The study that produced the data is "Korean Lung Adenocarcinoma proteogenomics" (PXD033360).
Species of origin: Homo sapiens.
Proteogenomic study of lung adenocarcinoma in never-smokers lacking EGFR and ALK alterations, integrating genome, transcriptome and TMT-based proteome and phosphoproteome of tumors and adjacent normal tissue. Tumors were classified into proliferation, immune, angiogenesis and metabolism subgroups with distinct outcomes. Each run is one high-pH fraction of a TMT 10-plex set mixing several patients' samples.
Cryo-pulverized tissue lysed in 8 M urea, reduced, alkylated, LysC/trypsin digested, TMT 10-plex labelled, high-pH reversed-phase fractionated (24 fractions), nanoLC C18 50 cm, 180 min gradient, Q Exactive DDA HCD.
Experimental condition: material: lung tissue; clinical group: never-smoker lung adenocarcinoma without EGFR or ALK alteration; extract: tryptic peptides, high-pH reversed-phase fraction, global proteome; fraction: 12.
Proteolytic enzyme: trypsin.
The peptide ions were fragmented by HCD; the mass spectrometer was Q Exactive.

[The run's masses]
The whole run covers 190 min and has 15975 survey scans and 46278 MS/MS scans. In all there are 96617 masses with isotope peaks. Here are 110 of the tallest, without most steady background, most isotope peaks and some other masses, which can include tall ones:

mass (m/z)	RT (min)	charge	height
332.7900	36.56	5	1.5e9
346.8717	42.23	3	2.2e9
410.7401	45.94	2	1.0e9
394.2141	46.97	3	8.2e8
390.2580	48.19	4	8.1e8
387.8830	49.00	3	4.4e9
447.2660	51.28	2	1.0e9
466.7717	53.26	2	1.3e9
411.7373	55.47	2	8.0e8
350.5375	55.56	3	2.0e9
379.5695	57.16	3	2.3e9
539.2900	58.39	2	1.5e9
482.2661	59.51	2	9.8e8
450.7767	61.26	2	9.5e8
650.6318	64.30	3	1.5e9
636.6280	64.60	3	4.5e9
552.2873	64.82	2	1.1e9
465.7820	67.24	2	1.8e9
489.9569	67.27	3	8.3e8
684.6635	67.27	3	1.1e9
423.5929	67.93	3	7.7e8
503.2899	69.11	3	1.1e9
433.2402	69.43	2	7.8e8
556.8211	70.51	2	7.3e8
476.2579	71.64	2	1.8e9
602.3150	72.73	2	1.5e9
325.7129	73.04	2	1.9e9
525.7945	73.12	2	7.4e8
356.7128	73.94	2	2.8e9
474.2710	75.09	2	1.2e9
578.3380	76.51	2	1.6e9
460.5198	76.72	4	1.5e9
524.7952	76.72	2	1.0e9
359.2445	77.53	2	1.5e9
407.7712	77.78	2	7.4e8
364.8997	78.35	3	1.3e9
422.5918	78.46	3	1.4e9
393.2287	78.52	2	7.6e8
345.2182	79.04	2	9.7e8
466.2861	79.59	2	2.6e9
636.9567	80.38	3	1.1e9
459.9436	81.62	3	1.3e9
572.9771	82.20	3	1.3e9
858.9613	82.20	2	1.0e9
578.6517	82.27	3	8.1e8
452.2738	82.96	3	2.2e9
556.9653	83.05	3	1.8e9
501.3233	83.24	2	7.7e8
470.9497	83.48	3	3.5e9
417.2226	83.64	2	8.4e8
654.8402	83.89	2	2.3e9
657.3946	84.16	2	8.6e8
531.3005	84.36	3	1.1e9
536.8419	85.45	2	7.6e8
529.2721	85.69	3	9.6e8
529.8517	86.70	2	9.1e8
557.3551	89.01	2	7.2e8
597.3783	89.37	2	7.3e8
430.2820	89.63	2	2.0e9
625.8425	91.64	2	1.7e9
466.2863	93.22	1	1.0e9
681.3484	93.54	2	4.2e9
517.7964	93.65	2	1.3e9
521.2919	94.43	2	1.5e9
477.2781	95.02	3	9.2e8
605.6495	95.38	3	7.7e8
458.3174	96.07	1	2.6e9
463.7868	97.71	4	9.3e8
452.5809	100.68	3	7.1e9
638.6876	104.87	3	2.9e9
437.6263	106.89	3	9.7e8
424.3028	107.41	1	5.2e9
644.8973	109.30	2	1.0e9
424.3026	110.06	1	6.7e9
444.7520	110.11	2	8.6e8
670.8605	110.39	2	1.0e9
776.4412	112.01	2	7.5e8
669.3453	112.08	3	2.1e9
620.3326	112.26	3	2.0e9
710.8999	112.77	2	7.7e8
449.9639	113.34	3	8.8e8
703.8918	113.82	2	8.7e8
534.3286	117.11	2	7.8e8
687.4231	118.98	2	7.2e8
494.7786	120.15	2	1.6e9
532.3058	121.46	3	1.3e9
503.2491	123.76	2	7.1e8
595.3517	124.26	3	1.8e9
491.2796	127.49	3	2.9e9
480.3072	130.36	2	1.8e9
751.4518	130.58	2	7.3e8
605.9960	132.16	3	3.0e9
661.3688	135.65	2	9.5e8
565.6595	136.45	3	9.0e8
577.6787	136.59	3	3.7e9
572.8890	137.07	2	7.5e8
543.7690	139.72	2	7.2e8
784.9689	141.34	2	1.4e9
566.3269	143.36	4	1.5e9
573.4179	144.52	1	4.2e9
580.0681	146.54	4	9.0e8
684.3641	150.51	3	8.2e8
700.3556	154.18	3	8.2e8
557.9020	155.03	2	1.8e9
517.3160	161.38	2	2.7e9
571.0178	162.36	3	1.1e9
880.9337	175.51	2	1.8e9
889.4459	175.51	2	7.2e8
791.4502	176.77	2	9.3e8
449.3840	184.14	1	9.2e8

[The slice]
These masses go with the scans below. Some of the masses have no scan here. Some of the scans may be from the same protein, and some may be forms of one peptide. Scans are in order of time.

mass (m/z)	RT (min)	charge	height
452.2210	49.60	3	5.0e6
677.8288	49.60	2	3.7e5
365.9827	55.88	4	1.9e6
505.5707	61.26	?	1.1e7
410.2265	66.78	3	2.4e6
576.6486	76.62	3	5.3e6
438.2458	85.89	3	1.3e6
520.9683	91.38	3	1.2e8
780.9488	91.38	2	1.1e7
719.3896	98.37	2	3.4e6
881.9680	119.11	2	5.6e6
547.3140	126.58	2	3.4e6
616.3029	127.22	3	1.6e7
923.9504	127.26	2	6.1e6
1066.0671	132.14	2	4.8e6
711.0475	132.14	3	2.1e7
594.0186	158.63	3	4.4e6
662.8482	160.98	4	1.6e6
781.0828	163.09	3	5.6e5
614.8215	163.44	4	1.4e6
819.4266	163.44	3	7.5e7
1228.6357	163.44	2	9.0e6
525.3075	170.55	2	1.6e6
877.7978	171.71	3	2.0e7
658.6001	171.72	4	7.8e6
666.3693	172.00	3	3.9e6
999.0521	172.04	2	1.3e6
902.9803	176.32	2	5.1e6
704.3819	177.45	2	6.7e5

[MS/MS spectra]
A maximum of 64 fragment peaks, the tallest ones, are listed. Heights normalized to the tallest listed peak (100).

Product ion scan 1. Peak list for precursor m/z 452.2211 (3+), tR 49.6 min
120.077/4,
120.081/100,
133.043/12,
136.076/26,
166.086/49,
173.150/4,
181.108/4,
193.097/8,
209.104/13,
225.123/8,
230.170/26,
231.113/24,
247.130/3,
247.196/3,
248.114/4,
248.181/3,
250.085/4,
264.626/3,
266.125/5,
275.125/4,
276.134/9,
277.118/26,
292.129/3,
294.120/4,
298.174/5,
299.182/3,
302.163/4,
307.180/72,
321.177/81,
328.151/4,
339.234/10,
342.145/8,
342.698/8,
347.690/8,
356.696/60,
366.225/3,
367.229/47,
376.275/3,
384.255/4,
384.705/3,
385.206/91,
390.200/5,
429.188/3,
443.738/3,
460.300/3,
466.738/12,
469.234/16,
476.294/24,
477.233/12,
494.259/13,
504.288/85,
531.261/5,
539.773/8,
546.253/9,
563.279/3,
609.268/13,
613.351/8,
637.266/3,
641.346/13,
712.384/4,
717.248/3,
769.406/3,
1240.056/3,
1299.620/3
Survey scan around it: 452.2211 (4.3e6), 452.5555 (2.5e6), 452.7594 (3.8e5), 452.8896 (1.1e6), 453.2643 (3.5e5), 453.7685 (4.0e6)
Annotated peaks: 166.086 y1, 367.229 b1, 504.288 b2, 641.346 b3, 321.177 b3++, 712.384 b4, 356.696 b4++, 769.406 b5, 385.206 b5++, 466.738 b6++, 531.261 b7++, 276.134 y2-H2O, 277.118 y2-NH3, 347.690 b4-H2O++, 339.234 a1, 476.294 a2, 613.351 a3, 181.108 internal-HA-CO, 209.104 internal-HA, 247.130 internal-HH-CO, 266.125 internal-HAG, 275.125 internal-HH, 292.129 internal-AGY, 429.188 internal-HAGY, 120.081 immonium F, 136.076 immonium Y, 230.170 cleaved tag
Putative peptide: [TMT6plex]-HHHAGYEQF - almost certain

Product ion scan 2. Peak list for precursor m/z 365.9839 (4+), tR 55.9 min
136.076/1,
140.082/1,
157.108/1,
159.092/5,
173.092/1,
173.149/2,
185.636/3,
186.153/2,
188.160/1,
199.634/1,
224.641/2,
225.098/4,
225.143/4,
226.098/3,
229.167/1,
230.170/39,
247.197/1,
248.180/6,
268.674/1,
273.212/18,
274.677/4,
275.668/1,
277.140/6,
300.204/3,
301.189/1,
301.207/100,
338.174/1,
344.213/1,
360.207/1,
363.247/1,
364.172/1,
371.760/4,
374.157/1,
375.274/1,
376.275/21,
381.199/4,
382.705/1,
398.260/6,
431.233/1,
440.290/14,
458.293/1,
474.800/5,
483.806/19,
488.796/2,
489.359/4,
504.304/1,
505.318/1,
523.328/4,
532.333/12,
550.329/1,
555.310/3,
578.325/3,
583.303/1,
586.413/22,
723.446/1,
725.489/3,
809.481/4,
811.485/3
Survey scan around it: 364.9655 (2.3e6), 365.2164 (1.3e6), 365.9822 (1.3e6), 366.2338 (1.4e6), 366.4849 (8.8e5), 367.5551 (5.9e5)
Annotated peaks: 376.275 y1, 489.359 y2, 586.413 y3, 371.760 y4++, 440.290 y5++, 483.806 y6++, 532.333 y7++, 301.207 b1, 398.260 b2, 360.207 b5++, 725.489 y4-NH3, 363.247 y4-NH3++, 474.800 y6-H2O++, 523.328 y7-H2O++, 273.212 a1, 225.098 internal-SH, 381.199 internal-SHR, 504.304 internal-HRPL, 230.170 cleaved tag
Putative peptide: [TMT6plex]-APPSHRPLK[TMT6plex] - almost certain

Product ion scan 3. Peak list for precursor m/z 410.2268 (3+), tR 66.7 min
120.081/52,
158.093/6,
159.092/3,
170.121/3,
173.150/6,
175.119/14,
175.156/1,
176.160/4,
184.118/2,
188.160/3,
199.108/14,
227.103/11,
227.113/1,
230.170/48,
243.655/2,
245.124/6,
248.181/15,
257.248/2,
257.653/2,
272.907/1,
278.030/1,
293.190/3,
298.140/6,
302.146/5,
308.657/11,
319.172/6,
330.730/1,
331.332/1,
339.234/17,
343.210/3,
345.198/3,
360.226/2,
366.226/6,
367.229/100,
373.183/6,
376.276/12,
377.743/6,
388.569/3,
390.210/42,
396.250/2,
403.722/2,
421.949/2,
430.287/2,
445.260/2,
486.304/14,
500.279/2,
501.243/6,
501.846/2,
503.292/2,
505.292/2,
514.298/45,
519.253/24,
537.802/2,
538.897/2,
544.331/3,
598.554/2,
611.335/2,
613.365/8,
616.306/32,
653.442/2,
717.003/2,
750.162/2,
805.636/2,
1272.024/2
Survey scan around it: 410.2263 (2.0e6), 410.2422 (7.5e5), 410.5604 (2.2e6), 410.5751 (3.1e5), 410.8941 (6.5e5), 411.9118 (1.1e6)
Annotated peaks: 175.119 y1, 319.172 y3, 390.210 y4, 519.253 y5, 616.306 y6, 308.657 y6++, 367.229 b1, 184.118 b1++, 514.298 b2, 257.653 b2++, 613.365 b3, 158.093 y1-NH3, 245.124 y2-NH3, 302.146 y3-NH3, 373.183 y4-NH3, 501.243 y5-H2O, 339.234 a1, 486.304 a2, 199.108 internal-PE-CO, 227.103 internal-PE, 298.140 internal-PEA, 120.081 immonium F, 230.170 cleaved tag
Putative peptide: [TMT6plex]-HFVPEAGSR - almost certain

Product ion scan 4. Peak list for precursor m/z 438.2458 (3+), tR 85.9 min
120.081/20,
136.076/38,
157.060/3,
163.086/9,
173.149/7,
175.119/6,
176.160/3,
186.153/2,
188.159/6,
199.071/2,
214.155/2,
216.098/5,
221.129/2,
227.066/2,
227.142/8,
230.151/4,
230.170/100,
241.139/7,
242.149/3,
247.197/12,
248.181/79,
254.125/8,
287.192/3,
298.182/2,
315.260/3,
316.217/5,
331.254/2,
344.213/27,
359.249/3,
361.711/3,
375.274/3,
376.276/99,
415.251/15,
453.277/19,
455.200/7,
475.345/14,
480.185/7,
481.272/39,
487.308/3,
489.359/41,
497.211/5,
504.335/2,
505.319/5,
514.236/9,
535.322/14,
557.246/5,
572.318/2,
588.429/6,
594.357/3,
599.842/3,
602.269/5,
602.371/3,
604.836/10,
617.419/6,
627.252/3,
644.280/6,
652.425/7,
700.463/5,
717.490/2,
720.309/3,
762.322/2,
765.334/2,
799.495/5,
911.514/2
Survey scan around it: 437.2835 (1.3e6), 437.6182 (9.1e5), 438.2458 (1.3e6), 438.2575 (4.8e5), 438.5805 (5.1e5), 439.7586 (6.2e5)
Annotated peaks: 376.276 y1, 489.359 y2, 652.425 y3, 799.495 y4, 535.322 y6++, 599.842 y7++, 514.236 b4, 359.249 y1-NH3, 227.066 b2-NH3, 497.211 b4-NH3, 644.280 b5-NH3, 216.098 a2, 120.081 immonium F, 136.076 immonium Y, 230.170 cleaved tag
Putative peptide: NENRFYLK[TMT6plex] - almost certain

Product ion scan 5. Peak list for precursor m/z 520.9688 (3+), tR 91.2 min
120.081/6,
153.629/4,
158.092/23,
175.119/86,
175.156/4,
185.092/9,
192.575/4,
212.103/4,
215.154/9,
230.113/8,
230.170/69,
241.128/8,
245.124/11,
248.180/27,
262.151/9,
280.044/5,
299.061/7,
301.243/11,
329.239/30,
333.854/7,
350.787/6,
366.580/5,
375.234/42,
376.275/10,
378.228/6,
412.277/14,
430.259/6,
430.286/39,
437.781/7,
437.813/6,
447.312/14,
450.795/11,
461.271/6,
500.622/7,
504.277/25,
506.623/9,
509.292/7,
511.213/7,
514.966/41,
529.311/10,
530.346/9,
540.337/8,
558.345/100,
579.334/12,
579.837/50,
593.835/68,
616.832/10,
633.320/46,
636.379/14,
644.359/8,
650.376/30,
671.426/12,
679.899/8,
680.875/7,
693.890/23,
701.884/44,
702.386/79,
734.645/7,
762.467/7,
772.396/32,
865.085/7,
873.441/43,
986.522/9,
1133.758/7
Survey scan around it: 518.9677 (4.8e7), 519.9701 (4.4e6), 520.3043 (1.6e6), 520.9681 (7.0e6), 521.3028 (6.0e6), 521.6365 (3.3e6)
Annotated peaks: 175.119 y1, 262.151 y2, 375.234 y3, 504.277 y4, 633.320 y5, 616.832 y10++, 329.239 b1, 430.286 b2, 558.345 b3, 671.426 b4, 529.311 b7++, 593.835 b8++, 650.376 b9++, 693.890 b10++, 158.092 y1-NH3, 245.124 y2-NH3, 772.396 y6-NH3, 873.441 y7-NH3, 986.522 y8-NH3, 412.277 b2-H2O, 540.337 b3-H2O, 301.243 a1, 530.346 a3, 514.966 precursor-H2O+++, 212.103 internal-TQ-H2O, 230.113 internal-TQ, 230.170 cleaved tag
Putative peptide: [TMT6plex]-VTQLTREELSR - almost certain

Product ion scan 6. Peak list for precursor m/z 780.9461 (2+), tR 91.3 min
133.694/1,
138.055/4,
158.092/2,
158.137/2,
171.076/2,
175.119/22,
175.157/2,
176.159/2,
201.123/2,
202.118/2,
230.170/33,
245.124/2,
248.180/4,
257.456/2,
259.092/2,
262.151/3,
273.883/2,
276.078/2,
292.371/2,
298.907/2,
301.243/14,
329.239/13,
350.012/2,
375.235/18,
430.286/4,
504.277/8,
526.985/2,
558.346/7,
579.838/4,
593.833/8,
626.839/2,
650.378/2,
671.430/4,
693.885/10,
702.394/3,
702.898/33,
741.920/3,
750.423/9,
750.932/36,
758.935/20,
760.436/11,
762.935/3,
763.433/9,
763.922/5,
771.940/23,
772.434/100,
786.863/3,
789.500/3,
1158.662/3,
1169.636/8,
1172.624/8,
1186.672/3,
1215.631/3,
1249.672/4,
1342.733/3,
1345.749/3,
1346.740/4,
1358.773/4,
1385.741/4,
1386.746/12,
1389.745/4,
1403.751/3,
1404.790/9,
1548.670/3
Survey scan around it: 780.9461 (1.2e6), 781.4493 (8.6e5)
The same neutral mass as scan 5, in a different charge state and at about the same time. Recurring here: scan 5's b3, b4, b8++, b9++, y1, y2, y3 and y4.
Annotated peaks: 175.119 y1, 262.151 y2, 375.235 y3, 504.277 y4, 329.239 b1, 430.286 b2, 558.346 b3, 671.430 b4, 1186.672 b8, 593.833 b8++, 650.378 b9++, 158.092 y1-NH3, 245.124 y2-NH3, 1215.631 y10-NH3, 1169.636 b8-NH3, 301.243 a1, 1158.662 a8, 771.940 precursor-H2O++, 772.434 precursor-NH3++, 201.123 internal-LS, 259.092 internal-EE, 230.170 cleaved tag
Putative peptide: [TMT6plex]-VTQLTREELSR - almost certain

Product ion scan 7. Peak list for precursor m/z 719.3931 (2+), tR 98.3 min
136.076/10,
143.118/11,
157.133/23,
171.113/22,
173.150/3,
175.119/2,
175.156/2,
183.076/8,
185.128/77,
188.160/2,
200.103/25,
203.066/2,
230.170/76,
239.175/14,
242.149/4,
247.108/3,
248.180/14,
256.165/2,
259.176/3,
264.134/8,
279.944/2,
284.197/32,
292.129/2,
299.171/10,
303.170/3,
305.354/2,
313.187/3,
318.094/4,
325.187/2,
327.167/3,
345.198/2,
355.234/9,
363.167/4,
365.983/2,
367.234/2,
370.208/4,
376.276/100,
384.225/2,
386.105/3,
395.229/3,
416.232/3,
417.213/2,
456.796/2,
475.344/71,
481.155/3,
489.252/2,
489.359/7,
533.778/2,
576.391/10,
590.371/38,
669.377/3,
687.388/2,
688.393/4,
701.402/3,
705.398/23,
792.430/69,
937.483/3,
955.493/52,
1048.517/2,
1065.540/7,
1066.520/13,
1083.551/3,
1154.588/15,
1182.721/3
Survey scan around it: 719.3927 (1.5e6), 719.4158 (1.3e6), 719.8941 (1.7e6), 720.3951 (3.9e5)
Annotated peaks: 376.276 y1, 475.344 y2, 590.371 y3, 705.398 y4, 792.430 y5, 955.493 y6, 1083.551 y7, 1154.588 y8, 185.128 b2, 284.197 b3, 355.234 b4, 687.388 y4-H2O, 937.483 y6-H2O, 1065.540 y7-H2O, 1066.520 y7-NH3, 157.133 a2, 143.118 internal-AV-CO, 171.113 internal-AV, 200.103 internal-AQ, 203.066 internal-SD, 242.149 internal-AVA, 264.134 internal-QY-CO, 292.129 internal-QY, 299.171 internal-VAQ, 318.094 internal-SDD, 363.167 internal-AQY, 370.208 internal-AVAQ, 481.155 internal-YSDD, 136.076 immonium Y, 230.170 cleaved tag
Putative peptide: IAVAQYSDDVK[TMT6plex] - almost certain

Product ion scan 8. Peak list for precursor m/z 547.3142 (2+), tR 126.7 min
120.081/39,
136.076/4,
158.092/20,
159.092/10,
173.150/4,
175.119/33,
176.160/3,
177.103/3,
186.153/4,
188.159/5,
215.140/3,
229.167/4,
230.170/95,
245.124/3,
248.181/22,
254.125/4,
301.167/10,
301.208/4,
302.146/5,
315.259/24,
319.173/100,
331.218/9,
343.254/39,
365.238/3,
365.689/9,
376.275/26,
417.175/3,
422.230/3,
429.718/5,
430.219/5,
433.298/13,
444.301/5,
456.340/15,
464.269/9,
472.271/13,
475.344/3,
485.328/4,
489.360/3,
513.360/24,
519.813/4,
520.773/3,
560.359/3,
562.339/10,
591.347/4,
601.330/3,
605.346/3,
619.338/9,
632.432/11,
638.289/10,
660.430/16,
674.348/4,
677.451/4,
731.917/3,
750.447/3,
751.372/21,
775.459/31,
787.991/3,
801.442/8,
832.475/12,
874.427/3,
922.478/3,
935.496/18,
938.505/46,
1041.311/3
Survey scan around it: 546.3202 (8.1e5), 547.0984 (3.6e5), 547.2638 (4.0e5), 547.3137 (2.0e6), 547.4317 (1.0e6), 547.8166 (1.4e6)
Annotated peaks: 175.119 y1, 319.173 y3, 638.289 y6, 751.372 y7, 343.254 b1, 456.340 b2, 513.360 b3, 660.430 b4, 775.459 b5, 832.475 b6, 158.092 y1-NH3, 245.124 y2-NH3, 302.146 y3-NH3, 417.175 y4-NH3, 315.259 a1, 632.432 a4, 120.081 immonium F, 230.170 cleaved tag
Putative peptide: [TMT6plex]-ILGFDGSR - almost certain

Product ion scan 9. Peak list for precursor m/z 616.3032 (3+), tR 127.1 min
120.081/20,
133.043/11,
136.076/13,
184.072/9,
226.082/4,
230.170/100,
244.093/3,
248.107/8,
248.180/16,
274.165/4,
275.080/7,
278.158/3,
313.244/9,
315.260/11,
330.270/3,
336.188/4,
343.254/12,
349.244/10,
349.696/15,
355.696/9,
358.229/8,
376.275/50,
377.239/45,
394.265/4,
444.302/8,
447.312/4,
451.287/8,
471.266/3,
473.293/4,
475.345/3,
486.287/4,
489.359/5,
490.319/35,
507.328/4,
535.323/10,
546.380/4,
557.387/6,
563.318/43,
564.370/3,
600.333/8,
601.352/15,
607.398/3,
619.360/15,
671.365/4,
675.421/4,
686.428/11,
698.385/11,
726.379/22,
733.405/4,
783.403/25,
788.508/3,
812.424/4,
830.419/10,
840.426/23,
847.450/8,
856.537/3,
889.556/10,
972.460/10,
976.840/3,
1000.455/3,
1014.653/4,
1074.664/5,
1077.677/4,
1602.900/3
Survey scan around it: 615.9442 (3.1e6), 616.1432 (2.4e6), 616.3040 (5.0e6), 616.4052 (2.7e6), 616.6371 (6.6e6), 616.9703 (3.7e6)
Annotated peaks: 376.275 y1, 490.319 y2, 619.360 y3, 733.405 y4, 847.450 y6, 377.239 b1, 563.318 b2, 726.379 b3, 783.403 b4, 840.426 b5, 1000.455 b6, 473.293 y2-NH3, 601.352 y3-H2O, 830.419 y6-NH3, 349.244 a1, 535.323 a2, 698.385 a3, 812.424 a5, 972.460 a6, 226.082 internal-NE-H2O, 244.093 internal-NE, 275.080 internal-GGC[Carbamidomethyl], 120.081 immonium F, 133.043 immonium C(cam), 136.076 immonium Y, 230.170 cleaved tag
Putative peptide: [TMT6plex]-FWYGGC[Carbamidomethyl]GGNENK[TMT6plex] - almost certain

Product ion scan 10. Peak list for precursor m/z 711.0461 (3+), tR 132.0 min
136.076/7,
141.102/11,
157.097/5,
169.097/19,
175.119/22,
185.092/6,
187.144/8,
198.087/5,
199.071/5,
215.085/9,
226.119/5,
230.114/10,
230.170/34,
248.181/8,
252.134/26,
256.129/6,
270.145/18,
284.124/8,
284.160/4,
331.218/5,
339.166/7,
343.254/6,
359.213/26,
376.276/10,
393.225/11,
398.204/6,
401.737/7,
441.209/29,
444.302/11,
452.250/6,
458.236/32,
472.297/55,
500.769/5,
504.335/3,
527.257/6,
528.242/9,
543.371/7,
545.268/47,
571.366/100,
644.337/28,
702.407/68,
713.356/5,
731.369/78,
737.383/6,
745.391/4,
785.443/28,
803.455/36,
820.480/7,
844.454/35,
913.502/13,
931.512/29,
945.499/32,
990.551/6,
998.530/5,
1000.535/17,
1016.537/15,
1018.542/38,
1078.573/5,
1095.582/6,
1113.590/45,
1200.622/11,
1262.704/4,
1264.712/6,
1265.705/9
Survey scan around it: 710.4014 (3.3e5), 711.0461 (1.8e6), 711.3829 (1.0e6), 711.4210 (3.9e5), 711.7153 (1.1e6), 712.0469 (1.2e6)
Annotated peaks: 175.119 y1, 458.236 y4, 545.268 y5, 644.337 y6, 731.369 y7, 844.454 y8, 945.499 y9, 1016.537 y10, 1113.590 y11, 1200.622 y12, 359.213 b1, 472.297 b2, 571.366 b3, 702.407 b4, 803.455 b5, 931.512 b6, 1018.542 b7, 441.209 y4-NH3, 527.257 y5-H2O, 528.242 y5-NH3, 713.356 y7-H2O, 998.530 y10-H2O, 1095.582 y11-H2O, 785.443 b5-H2O, 913.502 b6-H2O, 1000.535 b7-H2O, 331.218 a1, 444.302 a2, 543.371 a3, 990.551 a7, 141.102 internal-PA-CO, 157.097 internal-SP-CO, 169.097 internal-PA, 185.092 internal-SP, 230.114 internal-TQ, 252.134 internal-PAT-H2O, 256.129 internal-SPA, 270.145 internal-PAT, 284.124 internal-PGE, 284.160 internal-VSP, 230.170 cleaved tag
Putative peptide: [TMT6plex]-EIVMTQSPATLSVSPGER - almost certain

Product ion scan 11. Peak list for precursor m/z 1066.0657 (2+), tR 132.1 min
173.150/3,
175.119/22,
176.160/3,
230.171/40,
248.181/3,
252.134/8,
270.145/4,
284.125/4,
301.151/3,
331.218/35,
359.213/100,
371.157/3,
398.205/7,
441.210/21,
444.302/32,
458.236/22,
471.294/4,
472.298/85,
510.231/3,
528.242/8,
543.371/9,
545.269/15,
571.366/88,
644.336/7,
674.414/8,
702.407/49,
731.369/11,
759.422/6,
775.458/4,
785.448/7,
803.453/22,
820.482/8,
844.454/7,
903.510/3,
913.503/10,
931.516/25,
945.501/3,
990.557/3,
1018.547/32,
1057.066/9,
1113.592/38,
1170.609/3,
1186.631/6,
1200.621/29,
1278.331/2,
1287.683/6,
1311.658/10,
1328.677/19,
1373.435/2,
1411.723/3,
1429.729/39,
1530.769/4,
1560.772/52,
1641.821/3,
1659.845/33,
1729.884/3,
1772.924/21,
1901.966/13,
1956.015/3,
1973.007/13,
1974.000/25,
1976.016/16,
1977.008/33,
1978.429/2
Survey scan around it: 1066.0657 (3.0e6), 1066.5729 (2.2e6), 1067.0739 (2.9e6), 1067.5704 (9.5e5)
The same neutral mass as scan 10, at another charge and at about the same time. Recurring here: that scan's y4, y5, y6, y7, y8, y9, y11 and y12.
Annotated peaks: 175.119 y1, 458.236 y4, 545.269 y5, 644.336 y6, 731.369 y7, 844.454 y8, 945.501 y9, 1113.592 y11, 1200.621 y12, 1328.677 y13, 1429.729 y14, 1560.772 y15, 1659.845 y16, 1772.924 y17, 359.213 b1, 472.298 b2, 571.366 b3, 702.407 b4, 803.453 b5, 931.516 b6, 1018.547 b7, 1186.631 b9, 1287.683 b10, 441.210 y4-NH3, 528.242 y5-NH3, 1311.658 y13-NH3, 1411.723 y14-H2O, 1641.821 y16-H2O, 785.448 b5-H2O, 913.503 b6-H2O, 331.218 a1, 444.302 a2, 543.371 a3, 674.414 a4, 775.458 a5, 990.557 a7, 1057.066 precursor-H2O++, 252.134 internal-PAT-H2O, 270.145 internal-PAT, 284.125 internal-PGE, 371.157 internal-SPGE, 230.171 cleaved tag
Putative peptide: [TMT6plex]-EIVMTQSPATLSVSPGER - almost certain

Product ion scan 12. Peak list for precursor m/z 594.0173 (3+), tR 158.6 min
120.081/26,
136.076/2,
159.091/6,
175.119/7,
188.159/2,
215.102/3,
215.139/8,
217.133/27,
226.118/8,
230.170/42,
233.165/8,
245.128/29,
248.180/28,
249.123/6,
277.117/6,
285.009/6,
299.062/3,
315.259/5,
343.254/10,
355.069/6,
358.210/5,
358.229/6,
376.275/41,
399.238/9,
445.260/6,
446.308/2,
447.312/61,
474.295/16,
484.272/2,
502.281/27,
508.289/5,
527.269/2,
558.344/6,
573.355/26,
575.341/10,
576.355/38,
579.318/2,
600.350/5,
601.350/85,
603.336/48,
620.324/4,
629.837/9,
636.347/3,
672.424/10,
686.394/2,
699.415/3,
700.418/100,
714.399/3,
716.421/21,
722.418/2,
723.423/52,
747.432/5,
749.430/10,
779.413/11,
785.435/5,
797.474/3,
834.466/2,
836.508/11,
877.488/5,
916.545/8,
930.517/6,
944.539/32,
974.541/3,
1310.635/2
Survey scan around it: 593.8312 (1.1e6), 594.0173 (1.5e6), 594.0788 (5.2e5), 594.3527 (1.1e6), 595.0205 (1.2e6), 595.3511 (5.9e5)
Annotated peaks: 376.275 y1, 447.312 y2, 576.355 y3, 723.423 y4, 836.508 y5, 358.229 b1, 445.260 b2, 502.281 b3, 601.350 b4, 700.418 b5, 797.474 b6, 944.539 b7, 558.344 y3-H2O, 484.272 b3-H2O, 573.355 a4, 672.424 a5, 916.545 a7, 217.133 internal-PF-CO, 245.128 internal-PF, 249.123 internal-FQ[Deamidated]-CO, 277.117 internal-FQ[Deamidated], 358.210 internal-PFI, 120.081 immonium F, 230.170 cleaved tag
Putative peptide: [TMT6plex]-QSGVVPFIFQ[Deamidated]AK[TMT6plex] - almost certain

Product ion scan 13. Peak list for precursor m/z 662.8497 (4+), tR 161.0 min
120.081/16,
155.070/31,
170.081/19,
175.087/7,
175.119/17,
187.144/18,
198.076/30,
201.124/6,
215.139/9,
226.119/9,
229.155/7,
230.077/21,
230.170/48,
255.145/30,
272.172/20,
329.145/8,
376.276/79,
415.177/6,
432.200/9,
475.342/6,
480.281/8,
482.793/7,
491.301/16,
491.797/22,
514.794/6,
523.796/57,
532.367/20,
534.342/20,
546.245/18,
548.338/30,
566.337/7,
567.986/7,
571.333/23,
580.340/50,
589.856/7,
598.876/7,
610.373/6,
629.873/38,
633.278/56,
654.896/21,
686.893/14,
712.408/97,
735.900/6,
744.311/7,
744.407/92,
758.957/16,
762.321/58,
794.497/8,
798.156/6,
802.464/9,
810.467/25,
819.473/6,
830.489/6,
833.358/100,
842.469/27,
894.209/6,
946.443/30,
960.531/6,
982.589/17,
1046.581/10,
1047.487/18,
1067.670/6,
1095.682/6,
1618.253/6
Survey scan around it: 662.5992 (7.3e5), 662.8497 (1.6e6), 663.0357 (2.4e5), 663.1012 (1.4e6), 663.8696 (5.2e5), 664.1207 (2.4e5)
Annotated peaks: 175.119 y1, 272.172 y2, 432.200 y3, 546.245 y4, 633.278 y5, 762.321 y6, 833.358 y7, 946.443 y8, 1047.487 y9, 480.281 b6++, 1046.581 b7, 523.796 b7++, 580.340 b8++, 629.873 b9++, 686.893 b10++, 744.407 b11++, 255.145 y2-NH3, 415.177 y3-NH3, 744.311 y6-H2O, 982.589 b7-CH4SO, 514.794 b7-H2O++, 571.333 b8-H2O++, 735.900 b11-NH3++, 842.469 b13-H2O++, 187.144 internal-LT-CO, 201.124 internal-LS, 215.139 internal-LT, 230.077 internal-ND, 329.145 internal-VND, 230.170 cleaved tag
Putative peptide: [TMT6plex]-M[Oxidation]RDVVLSIVNDLTIAESNC[Carbamidomethyl]PR isolated at M+1 - almost certain

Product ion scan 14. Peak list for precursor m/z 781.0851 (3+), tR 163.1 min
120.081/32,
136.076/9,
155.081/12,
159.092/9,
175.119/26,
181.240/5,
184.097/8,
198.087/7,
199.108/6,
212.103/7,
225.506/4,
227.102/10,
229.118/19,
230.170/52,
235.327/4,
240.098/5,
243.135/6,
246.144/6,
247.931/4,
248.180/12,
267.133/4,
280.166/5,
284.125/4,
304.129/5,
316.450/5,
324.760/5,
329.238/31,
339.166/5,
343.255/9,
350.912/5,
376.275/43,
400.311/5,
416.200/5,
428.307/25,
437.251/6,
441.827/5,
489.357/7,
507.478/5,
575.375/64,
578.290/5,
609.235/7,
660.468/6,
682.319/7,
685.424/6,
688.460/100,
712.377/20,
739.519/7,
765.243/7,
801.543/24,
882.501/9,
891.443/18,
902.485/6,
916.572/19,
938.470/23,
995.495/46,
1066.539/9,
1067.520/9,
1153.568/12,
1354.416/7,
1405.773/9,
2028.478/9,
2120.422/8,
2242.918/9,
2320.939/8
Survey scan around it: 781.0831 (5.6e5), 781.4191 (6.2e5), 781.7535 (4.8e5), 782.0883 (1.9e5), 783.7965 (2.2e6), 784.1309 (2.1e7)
Annotated peaks: 175.119 y1, 437.251 y3, 712.377 y5, 938.470 y7, 995.495 y8, 1066.539 y9, 1153.568 y10, 329.238 b1, 428.307 b2, 575.375 b3, 688.460 b4, 801.543 b5, 916.572 b6, 400.311 a2, 660.468 a4, 155.081 internal-GP, 199.108 internal-PE-CO, 227.102 internal-PE, 229.118 internal-ID, 284.125 internal-GPE, 120.081 immonium F, 136.076 immonium Y, 230.170 cleaved tag
Putative peptide: [TMT6plex]-VVFLIDGSQSAGPEFQYVR - almost certain

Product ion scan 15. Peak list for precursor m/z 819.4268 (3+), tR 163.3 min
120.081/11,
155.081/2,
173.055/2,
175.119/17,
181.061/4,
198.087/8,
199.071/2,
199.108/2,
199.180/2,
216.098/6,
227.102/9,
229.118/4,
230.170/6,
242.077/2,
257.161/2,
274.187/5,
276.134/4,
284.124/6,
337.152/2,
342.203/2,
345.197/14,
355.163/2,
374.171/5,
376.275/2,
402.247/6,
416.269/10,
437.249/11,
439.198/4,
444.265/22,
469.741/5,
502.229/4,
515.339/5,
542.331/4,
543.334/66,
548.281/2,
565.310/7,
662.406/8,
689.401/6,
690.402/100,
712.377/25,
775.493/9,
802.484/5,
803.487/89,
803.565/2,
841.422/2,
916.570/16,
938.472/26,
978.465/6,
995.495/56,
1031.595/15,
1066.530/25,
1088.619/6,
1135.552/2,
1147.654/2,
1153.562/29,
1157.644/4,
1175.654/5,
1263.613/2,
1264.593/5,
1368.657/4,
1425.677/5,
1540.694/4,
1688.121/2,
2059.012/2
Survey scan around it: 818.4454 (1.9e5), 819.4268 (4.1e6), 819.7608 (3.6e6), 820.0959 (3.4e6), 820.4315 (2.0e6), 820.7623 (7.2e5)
Relative to scan 14, this peptide measures about 115.03 Da heavier. Shared peaks include scan 14's y1, y3, y5, y7, y8, y9 and y10. Shifted by that mass: that scan's b1 to 444.265 (b2 here), b2 to 543.334 (b3 here), b3 to 690.402 (b4 here), b4 to 803.487 (b5 here), b5 to 916.570 (b6 here).
Annotated peaks: 175.119 y1, 274.187 y2, 437.249 y3, 565.310 y4, 712.377 y5, 841.422 y6, 938.472 y7, 469.741 y7++, 995.495 y8, 1066.530 y9, 1153.562 y10, 1368.657 y12, 1425.677 y13, 1540.694 y14, 345.197 b1, 444.265 b2, 543.334 b3, 690.402 b4, 803.487 b5, 916.570 b6, 1031.595 b7, 1088.619 b8, 1175.654 b9, 257.161 y2-NH3, 548.281 y4-NH3, 978.465 y8-NH3, 1135.552 y10-H2O, 1263.613 y11-H2O, 1264.593 y11-NH3, 1157.644 b9-H2O, 416.269 a2, 515.339 a3, 662.406 a4, 775.493 a5, 1147.654 a9, 155.081 internal-GP, 173.055 internal-DG, 198.087 internal-SQ-H2O, 199.108 internal-PE-CO, 216.098 internal-SQ, 227.102 internal-PE, 229.118 internal-ID, 276.134 internal-FQ, 284.124 internal-GPE, 342.203 internal-LID, 355.163 internal-AGPE, 374.171 internal-PEF, 439.198 internal-FQY, 502.229 internal-PEFQ, 120.081 immonium F, 230.170 cleaved tag
Putative peptide: [TMT6plex]-DVVFLIDGSQSAGPEFQYVR - almost certain

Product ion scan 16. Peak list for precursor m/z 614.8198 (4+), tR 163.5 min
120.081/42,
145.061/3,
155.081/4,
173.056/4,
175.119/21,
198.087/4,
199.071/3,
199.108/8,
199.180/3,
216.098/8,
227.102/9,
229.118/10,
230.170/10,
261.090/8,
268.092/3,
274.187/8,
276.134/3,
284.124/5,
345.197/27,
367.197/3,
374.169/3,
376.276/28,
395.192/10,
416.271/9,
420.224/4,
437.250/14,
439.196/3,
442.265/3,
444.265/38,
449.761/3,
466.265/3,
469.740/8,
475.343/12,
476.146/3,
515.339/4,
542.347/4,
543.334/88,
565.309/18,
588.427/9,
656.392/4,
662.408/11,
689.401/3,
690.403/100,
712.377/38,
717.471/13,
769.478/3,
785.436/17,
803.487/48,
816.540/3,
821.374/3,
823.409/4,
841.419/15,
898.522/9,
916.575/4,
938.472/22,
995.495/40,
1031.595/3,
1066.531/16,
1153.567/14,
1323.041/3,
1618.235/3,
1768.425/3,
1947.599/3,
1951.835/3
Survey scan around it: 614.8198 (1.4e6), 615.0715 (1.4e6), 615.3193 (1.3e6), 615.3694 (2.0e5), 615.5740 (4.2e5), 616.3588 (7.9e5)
The same neutral mass as scan 15, at another charge and at about the same time. Shared peaks include that scan's y4, y5, y6, y7, y7++, y8, y9 and y10.
Annotated peaks: 175.119 y1, 274.187 y2, 437.250 y3, 565.309 y4, 712.377 y5, 841.419 y6, 938.472 y7, 469.740 y7++, 995.495 y8, 1066.531 y9, 1153.567 y10, 345.197 b1, 444.265 b2, 543.334 b3, 690.403 b4, 803.487 b5, 916.575 b6, 1031.595 b7, 420.224 y3-NH3, 823.409 y6-H2O, 416.271 a2, 515.339 a3, 662.408 a4, 145.061 internal-GS, 155.081 internal-GP, 173.056 internal-DG, 198.087 internal-SQ-H2O, 199.108 internal-PE-CO, 216.098 internal-SQ, 227.102 internal-PE, 229.118 internal-ID, 276.134 internal-FQ, 284.124 internal-GPE, 374.169 internal-PEF, 439.196 internal-FQY, 120.081 immonium F, 230.170 cleaved tag
Putative peptide: [TMT6plex]-DVVFLIDGSQSAGPEFQYVR - almost certain

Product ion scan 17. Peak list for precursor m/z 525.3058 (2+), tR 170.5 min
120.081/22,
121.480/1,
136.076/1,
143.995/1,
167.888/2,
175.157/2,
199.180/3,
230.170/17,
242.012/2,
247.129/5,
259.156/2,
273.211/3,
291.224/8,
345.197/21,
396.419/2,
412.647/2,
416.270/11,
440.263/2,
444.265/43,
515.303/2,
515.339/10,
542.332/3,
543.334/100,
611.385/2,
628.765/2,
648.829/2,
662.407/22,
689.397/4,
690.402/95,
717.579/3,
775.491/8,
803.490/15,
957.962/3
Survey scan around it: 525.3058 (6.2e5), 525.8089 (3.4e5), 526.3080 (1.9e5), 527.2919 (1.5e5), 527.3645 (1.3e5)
Annotated peaks: 247.129 y2, 345.197 b1, 444.265 b2, 543.334 b3, 690.402 b4, 803.490 b5, 416.270 a2, 515.339 a3, 662.407 a4, 775.491 a5, 120.081 immonium F, 230.170 cleaved tag
Putative peptide: [TMT6plex]-DVVFLLD - about even; or [TMT6plex]-DVVFLID - about even

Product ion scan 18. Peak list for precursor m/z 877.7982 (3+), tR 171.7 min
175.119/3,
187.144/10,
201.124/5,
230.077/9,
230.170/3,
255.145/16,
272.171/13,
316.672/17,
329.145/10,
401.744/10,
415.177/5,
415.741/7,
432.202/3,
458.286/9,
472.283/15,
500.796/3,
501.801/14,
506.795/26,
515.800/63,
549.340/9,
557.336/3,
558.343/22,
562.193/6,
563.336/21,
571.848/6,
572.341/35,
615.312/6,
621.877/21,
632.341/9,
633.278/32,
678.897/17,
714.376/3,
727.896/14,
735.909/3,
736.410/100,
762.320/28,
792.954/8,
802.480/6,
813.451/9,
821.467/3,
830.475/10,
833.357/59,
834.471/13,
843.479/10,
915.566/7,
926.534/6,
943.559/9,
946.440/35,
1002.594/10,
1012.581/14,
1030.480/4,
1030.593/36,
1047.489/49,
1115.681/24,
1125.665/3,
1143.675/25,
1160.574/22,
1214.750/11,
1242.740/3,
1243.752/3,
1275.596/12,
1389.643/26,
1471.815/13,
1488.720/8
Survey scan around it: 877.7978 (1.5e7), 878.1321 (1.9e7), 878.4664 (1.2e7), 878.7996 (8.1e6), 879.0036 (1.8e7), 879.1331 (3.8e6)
Annotated peaks: 175.119 y1, 272.171 y2, 432.202 y3, 633.278 y5, 762.320 y6, 833.357 y7, 946.440 y8, 1047.489 y9, 1160.574 y10, 1275.596 y11, 1389.643 y12, 1488.720 y13, 632.341 b3, 316.672 b3++, 830.475 b5, 415.741 b5++, 943.559 b6, 472.283 b6++, 1030.593 b7, 515.800 b7++, 1143.675 b8, 572.341 b8++, 1242.740 b9, 621.877 b9++, 678.897 b10++, 1471.815 b11, 736.410 b11++, 792.954 b12++, 843.479 b13++, 255.145 y2-NH3, 415.177 y3-NH3, 615.312 b3-NH3, 714.376 b4-NH3, 813.451 b5-NH3, 926.534 b6-NH3, 1012.581 b7-H2O, 506.795 b7-H2O++, 1125.665 b8-H2O, 563.336 b8-H2O++, 727.896 b11-NH3++, 834.471 b13-H2O++, 802.480 a5, 915.566 a6, 1002.594 a7, 1115.681 a8, 1214.750 a9, 201.124 internal-LS, 230.077 internal-ND, 329.145 internal-VND, 230.170 cleaved tag, 1243.752 b9 isotope
Putative peptide: [TMT6plex]-MRDVVLSIVNDLTIAESNC[Carbamidomethyl]PR - almost certain

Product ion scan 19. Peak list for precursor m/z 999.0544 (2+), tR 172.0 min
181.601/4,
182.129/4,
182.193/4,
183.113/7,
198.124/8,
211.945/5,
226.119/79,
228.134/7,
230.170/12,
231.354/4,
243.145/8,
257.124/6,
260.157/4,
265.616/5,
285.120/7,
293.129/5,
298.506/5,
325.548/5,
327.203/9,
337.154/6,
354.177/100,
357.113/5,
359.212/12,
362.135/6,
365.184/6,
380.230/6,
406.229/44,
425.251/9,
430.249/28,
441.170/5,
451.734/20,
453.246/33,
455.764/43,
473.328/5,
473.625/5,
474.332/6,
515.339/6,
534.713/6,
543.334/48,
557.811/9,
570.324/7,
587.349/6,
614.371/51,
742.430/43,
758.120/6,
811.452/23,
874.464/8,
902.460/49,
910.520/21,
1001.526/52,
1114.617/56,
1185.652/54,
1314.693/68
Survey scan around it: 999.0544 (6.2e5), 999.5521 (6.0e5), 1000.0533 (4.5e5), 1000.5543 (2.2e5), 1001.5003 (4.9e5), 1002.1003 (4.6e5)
Annotated peaks: 570.324 y5, 359.212 b1, 430.249 b2, 543.334 b3, 614.371 b4, 742.430 b5, 902.460 b6, 1001.526 b7, 1114.617 b8, 1185.652 b9, 1314.693 b10, 327.203 y3-H2O, 515.339 a3, 874.464 a6, 198.124 internal-PQ-CO, 226.119 internal-PQ, 228.134 internal-QV, 257.124 internal-QQ, 354.177 internal-PQQ, 453.246 internal-PQQV, 230.170 cleaved tag
Putative peptide: [TMT6plex]-EALAQC[Carbamidomethyl]VLAEIPQQVV - almost certain

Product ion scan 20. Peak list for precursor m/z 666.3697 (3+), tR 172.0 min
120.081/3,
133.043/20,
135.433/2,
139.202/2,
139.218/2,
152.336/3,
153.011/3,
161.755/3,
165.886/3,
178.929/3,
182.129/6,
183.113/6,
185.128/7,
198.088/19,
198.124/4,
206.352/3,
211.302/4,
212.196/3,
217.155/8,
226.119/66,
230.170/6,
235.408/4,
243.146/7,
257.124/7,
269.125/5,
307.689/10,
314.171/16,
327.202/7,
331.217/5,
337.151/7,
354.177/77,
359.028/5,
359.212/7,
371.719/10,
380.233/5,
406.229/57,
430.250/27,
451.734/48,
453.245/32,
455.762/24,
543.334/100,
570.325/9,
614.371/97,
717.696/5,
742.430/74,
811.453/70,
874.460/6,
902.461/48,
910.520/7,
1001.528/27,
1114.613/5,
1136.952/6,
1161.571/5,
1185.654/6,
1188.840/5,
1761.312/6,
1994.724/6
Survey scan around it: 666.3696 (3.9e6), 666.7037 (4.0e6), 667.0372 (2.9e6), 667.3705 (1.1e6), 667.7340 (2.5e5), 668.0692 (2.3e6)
The same neutral mass as scan 19, at another charge and at about the same time. Recurring here: scan 19's b3, b4, b5, b6, b7, b8, b9 and y5.
Annotated peaks: 217.155 y2, 570.325 y5, 359.212 b1, 430.250 b2, 543.334 b3, 614.371 b4, 742.430 b5, 902.461 b6, 1001.528 b7, 1114.613 b8, 1185.654 b9, 327.202 y3-H2O, 331.217 a1, 874.460 a6, 185.128 internal-AL, 198.124 internal-PQ-CO, 226.119 internal-PQ, 257.124 internal-QQ, 314.171 internal-LAE, 354.177 internal-PQQ, 453.245 internal-PQQV, 133.043 immonium C(cam), 230.170 cleaved tag
Putative peptide: [TMT6plex]-EALAQC[Carbamidomethyl]VLAEIPQQVV - almost certain

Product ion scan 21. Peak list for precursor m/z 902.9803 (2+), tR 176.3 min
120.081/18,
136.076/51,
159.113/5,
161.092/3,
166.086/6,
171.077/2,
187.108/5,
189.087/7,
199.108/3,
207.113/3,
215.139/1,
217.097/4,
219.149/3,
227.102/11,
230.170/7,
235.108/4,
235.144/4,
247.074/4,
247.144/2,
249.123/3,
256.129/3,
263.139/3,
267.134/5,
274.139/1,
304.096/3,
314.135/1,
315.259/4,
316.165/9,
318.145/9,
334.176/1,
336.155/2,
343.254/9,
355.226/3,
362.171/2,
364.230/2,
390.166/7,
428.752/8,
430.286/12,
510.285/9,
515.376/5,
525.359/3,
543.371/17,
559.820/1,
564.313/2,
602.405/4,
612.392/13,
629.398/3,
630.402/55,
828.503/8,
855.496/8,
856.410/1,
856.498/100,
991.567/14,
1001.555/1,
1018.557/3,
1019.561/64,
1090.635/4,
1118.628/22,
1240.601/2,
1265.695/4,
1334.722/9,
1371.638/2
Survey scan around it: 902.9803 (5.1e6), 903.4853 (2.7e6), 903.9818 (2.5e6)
Annotated peaks: 166.086 y1, 267.134 y2, 343.254 b1, 430.286 b2, 543.371 b3, 630.402 b4, 856.498 b6, 1019.561 b7, 1118.628 b8, 1265.695 b9, 249.123 y2-H2O, 336.155 y3-H2O, 525.359 b3-H2O, 612.392 b4-H2O, 1001.555 b7-H2O, 1334.722 b10-H2O, 315.259 a1, 515.376 a3, 602.405 a4, 828.503 a6, 991.567 a7, 1090.635 a8, 159.113 internal-SV-CO, 161.092 internal-ST-CO, 171.077 internal-ST-H2O, 187.108 internal-SV, 189.087 internal-ST, 199.108 internal-PE-CO, 207.113 internal-FS-CO, 217.097 internal-FS-H2O, 219.149 internal-VF-CO, 227.102 internal-PE, 235.108 internal-FS, 235.144 internal-YV-CO, 247.144 internal-VF, 256.129 internal-SVS-H2O, 263.139 internal-YV, 274.139 internal-SVS, 314.135 internal-SPE, 316.165 internal-VFS-H2O, 334.176 internal-VFS, 390.166 internal-PEY, 120.081 immonium F, 136.076 immonium Y, 230.170 cleaved tag
Putative peptide: [TMT6plex]-ISLSPEYVFSVSTF - almost certain

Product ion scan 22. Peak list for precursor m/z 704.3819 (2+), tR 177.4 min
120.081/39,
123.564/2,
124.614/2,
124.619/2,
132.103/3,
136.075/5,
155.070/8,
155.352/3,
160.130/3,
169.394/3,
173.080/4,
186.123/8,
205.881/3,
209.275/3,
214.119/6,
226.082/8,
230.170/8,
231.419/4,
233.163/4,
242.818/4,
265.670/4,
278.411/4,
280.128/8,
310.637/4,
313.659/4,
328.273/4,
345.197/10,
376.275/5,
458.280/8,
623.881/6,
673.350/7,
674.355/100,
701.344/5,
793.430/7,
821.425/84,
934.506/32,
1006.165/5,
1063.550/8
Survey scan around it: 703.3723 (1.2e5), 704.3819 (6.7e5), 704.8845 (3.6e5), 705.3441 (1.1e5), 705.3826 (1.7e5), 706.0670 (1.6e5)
Annotated peaks: 132.103 y1, 345.197 b1, 458.280 b2, 674.355 b4, 821.425 b5, 934.506 b6, 1063.550 b7, 793.430 a5, 186.123 internal-NV-CO, 214.119 internal-NV, 120.081 immonium F, 230.170 cleaved tag
Putative peptide: [TMT6plex]-DLTDFLENVL - almost certain

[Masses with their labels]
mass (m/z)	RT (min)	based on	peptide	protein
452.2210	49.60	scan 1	[TMT6plex]-HHHAGYEQF	LAMP2
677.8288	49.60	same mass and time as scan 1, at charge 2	[TMT6plex]-HHHAGYEQF	LAMP2
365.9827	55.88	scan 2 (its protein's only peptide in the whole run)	[TMT6plex]-APPSHRPLK[TMT6plex]	PILRA (rests on one peptide)
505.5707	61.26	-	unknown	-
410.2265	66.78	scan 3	[TMT6plex]-HFVPEAGSR	COL6A3
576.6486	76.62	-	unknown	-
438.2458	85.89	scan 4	NENRFYLK[TMT6plex]	LAMP2
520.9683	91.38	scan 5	[TMT6plex]-VTQLTREELSR	COL6A3
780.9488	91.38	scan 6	[TMT6plex]-VTQLTREELSR	COL6A3
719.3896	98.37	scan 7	IAVAQYSDDVK[TMT6plex]	COL6A3
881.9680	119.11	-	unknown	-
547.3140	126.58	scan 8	[TMT6plex]-ILGFDGSR	COL6A3
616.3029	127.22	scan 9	[TMT6plex]-FWYGGC[Carbamidomethyl]GGNENK[TMT6plex]	COL6A3
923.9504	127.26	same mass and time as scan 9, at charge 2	[TMT6plex]-FWYGGC[Carbamidomethyl]GGNENK[TMT6plex]	COL6A3
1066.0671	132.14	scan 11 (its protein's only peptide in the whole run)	[TMT6plex]-EIVMTQSPATLSVSPGER	IGKV3D-15 (or a close relative) (rests on one peptide)
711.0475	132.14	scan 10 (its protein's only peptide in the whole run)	[TMT6plex]-EIVMTQSPATLSVSPGER	IGKV3D-15 (or a close relative) (rests on one peptide)
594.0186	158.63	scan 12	[TMT6plex]-QSGVVPFIFQ[Deamidated]AK[TMT6plex]	COL6A3
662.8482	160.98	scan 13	[TMT6plex]-M[Oxidation]RDVVLSIVNDLTIAESNC[Carbamidomethyl]PR isolated at M+1	COL6A3
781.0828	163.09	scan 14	[TMT6plex]-VVFLIDGSQSAGPEFQYVR	COL6A3
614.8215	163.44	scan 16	[TMT6plex]-DVVFLIDGSQSAGPEFQYVR	COL6A3
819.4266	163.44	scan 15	[TMT6plex]-DVVFLIDGSQSAGPEFQYVR	COL6A3
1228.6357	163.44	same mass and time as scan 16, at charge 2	[TMT6plex]-DVVFLIDGSQSAGPEFQYVR	COL6A3
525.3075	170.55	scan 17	[TMT6plex]-DVVFLLD (I or L uncertain)	COL6A3 (or a close relative)
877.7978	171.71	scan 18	[TMT6plex]-MRDVVLSIVNDLTIAESNC[Carbamidomethyl]PR	COL6A3
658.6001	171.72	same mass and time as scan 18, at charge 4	[TMT6plex]-MRDVVLSIVNDLTIAESNC[Carbamidomethyl]PR	COL6A3
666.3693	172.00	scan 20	[TMT6plex]-EALAQC[Carbamidomethyl]VLAEIPQQVV	CPNE3
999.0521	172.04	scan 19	[TMT6plex]-EALAQC[Carbamidomethyl]VLAEIPQQVV	CPNE3
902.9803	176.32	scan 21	[TMT6plex]-ISLSPEYVFSVSTF	COL6A3
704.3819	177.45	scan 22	[TMT6plex]-DLTDFLENVL	COL6A3

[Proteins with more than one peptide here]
- Scans 1 and 4: 2 peptides of Lysosome-associated membrane glycoprotein 2 (LAMP2, P13473). These scans cover residues 290-297 and 402-410 of its 410 residues.
- Scans 3, 5, 6, 7, 8, 9, 12, 13, 14, 15, 16, 17, 18, 21 and 22: 12 peptides of Collagen alpha-3(VI) chain (COL6A3, P12111). These scans cover residues 875-885, 965-976, 1029-1035, 1205-1215, 1233-1252, 1381-1394, 1730-1738, 1840-1847, 2421-2441, 2573-2582 and 3140-3151 of its 3177 residues. 1 of the peptides could also come from a close relative.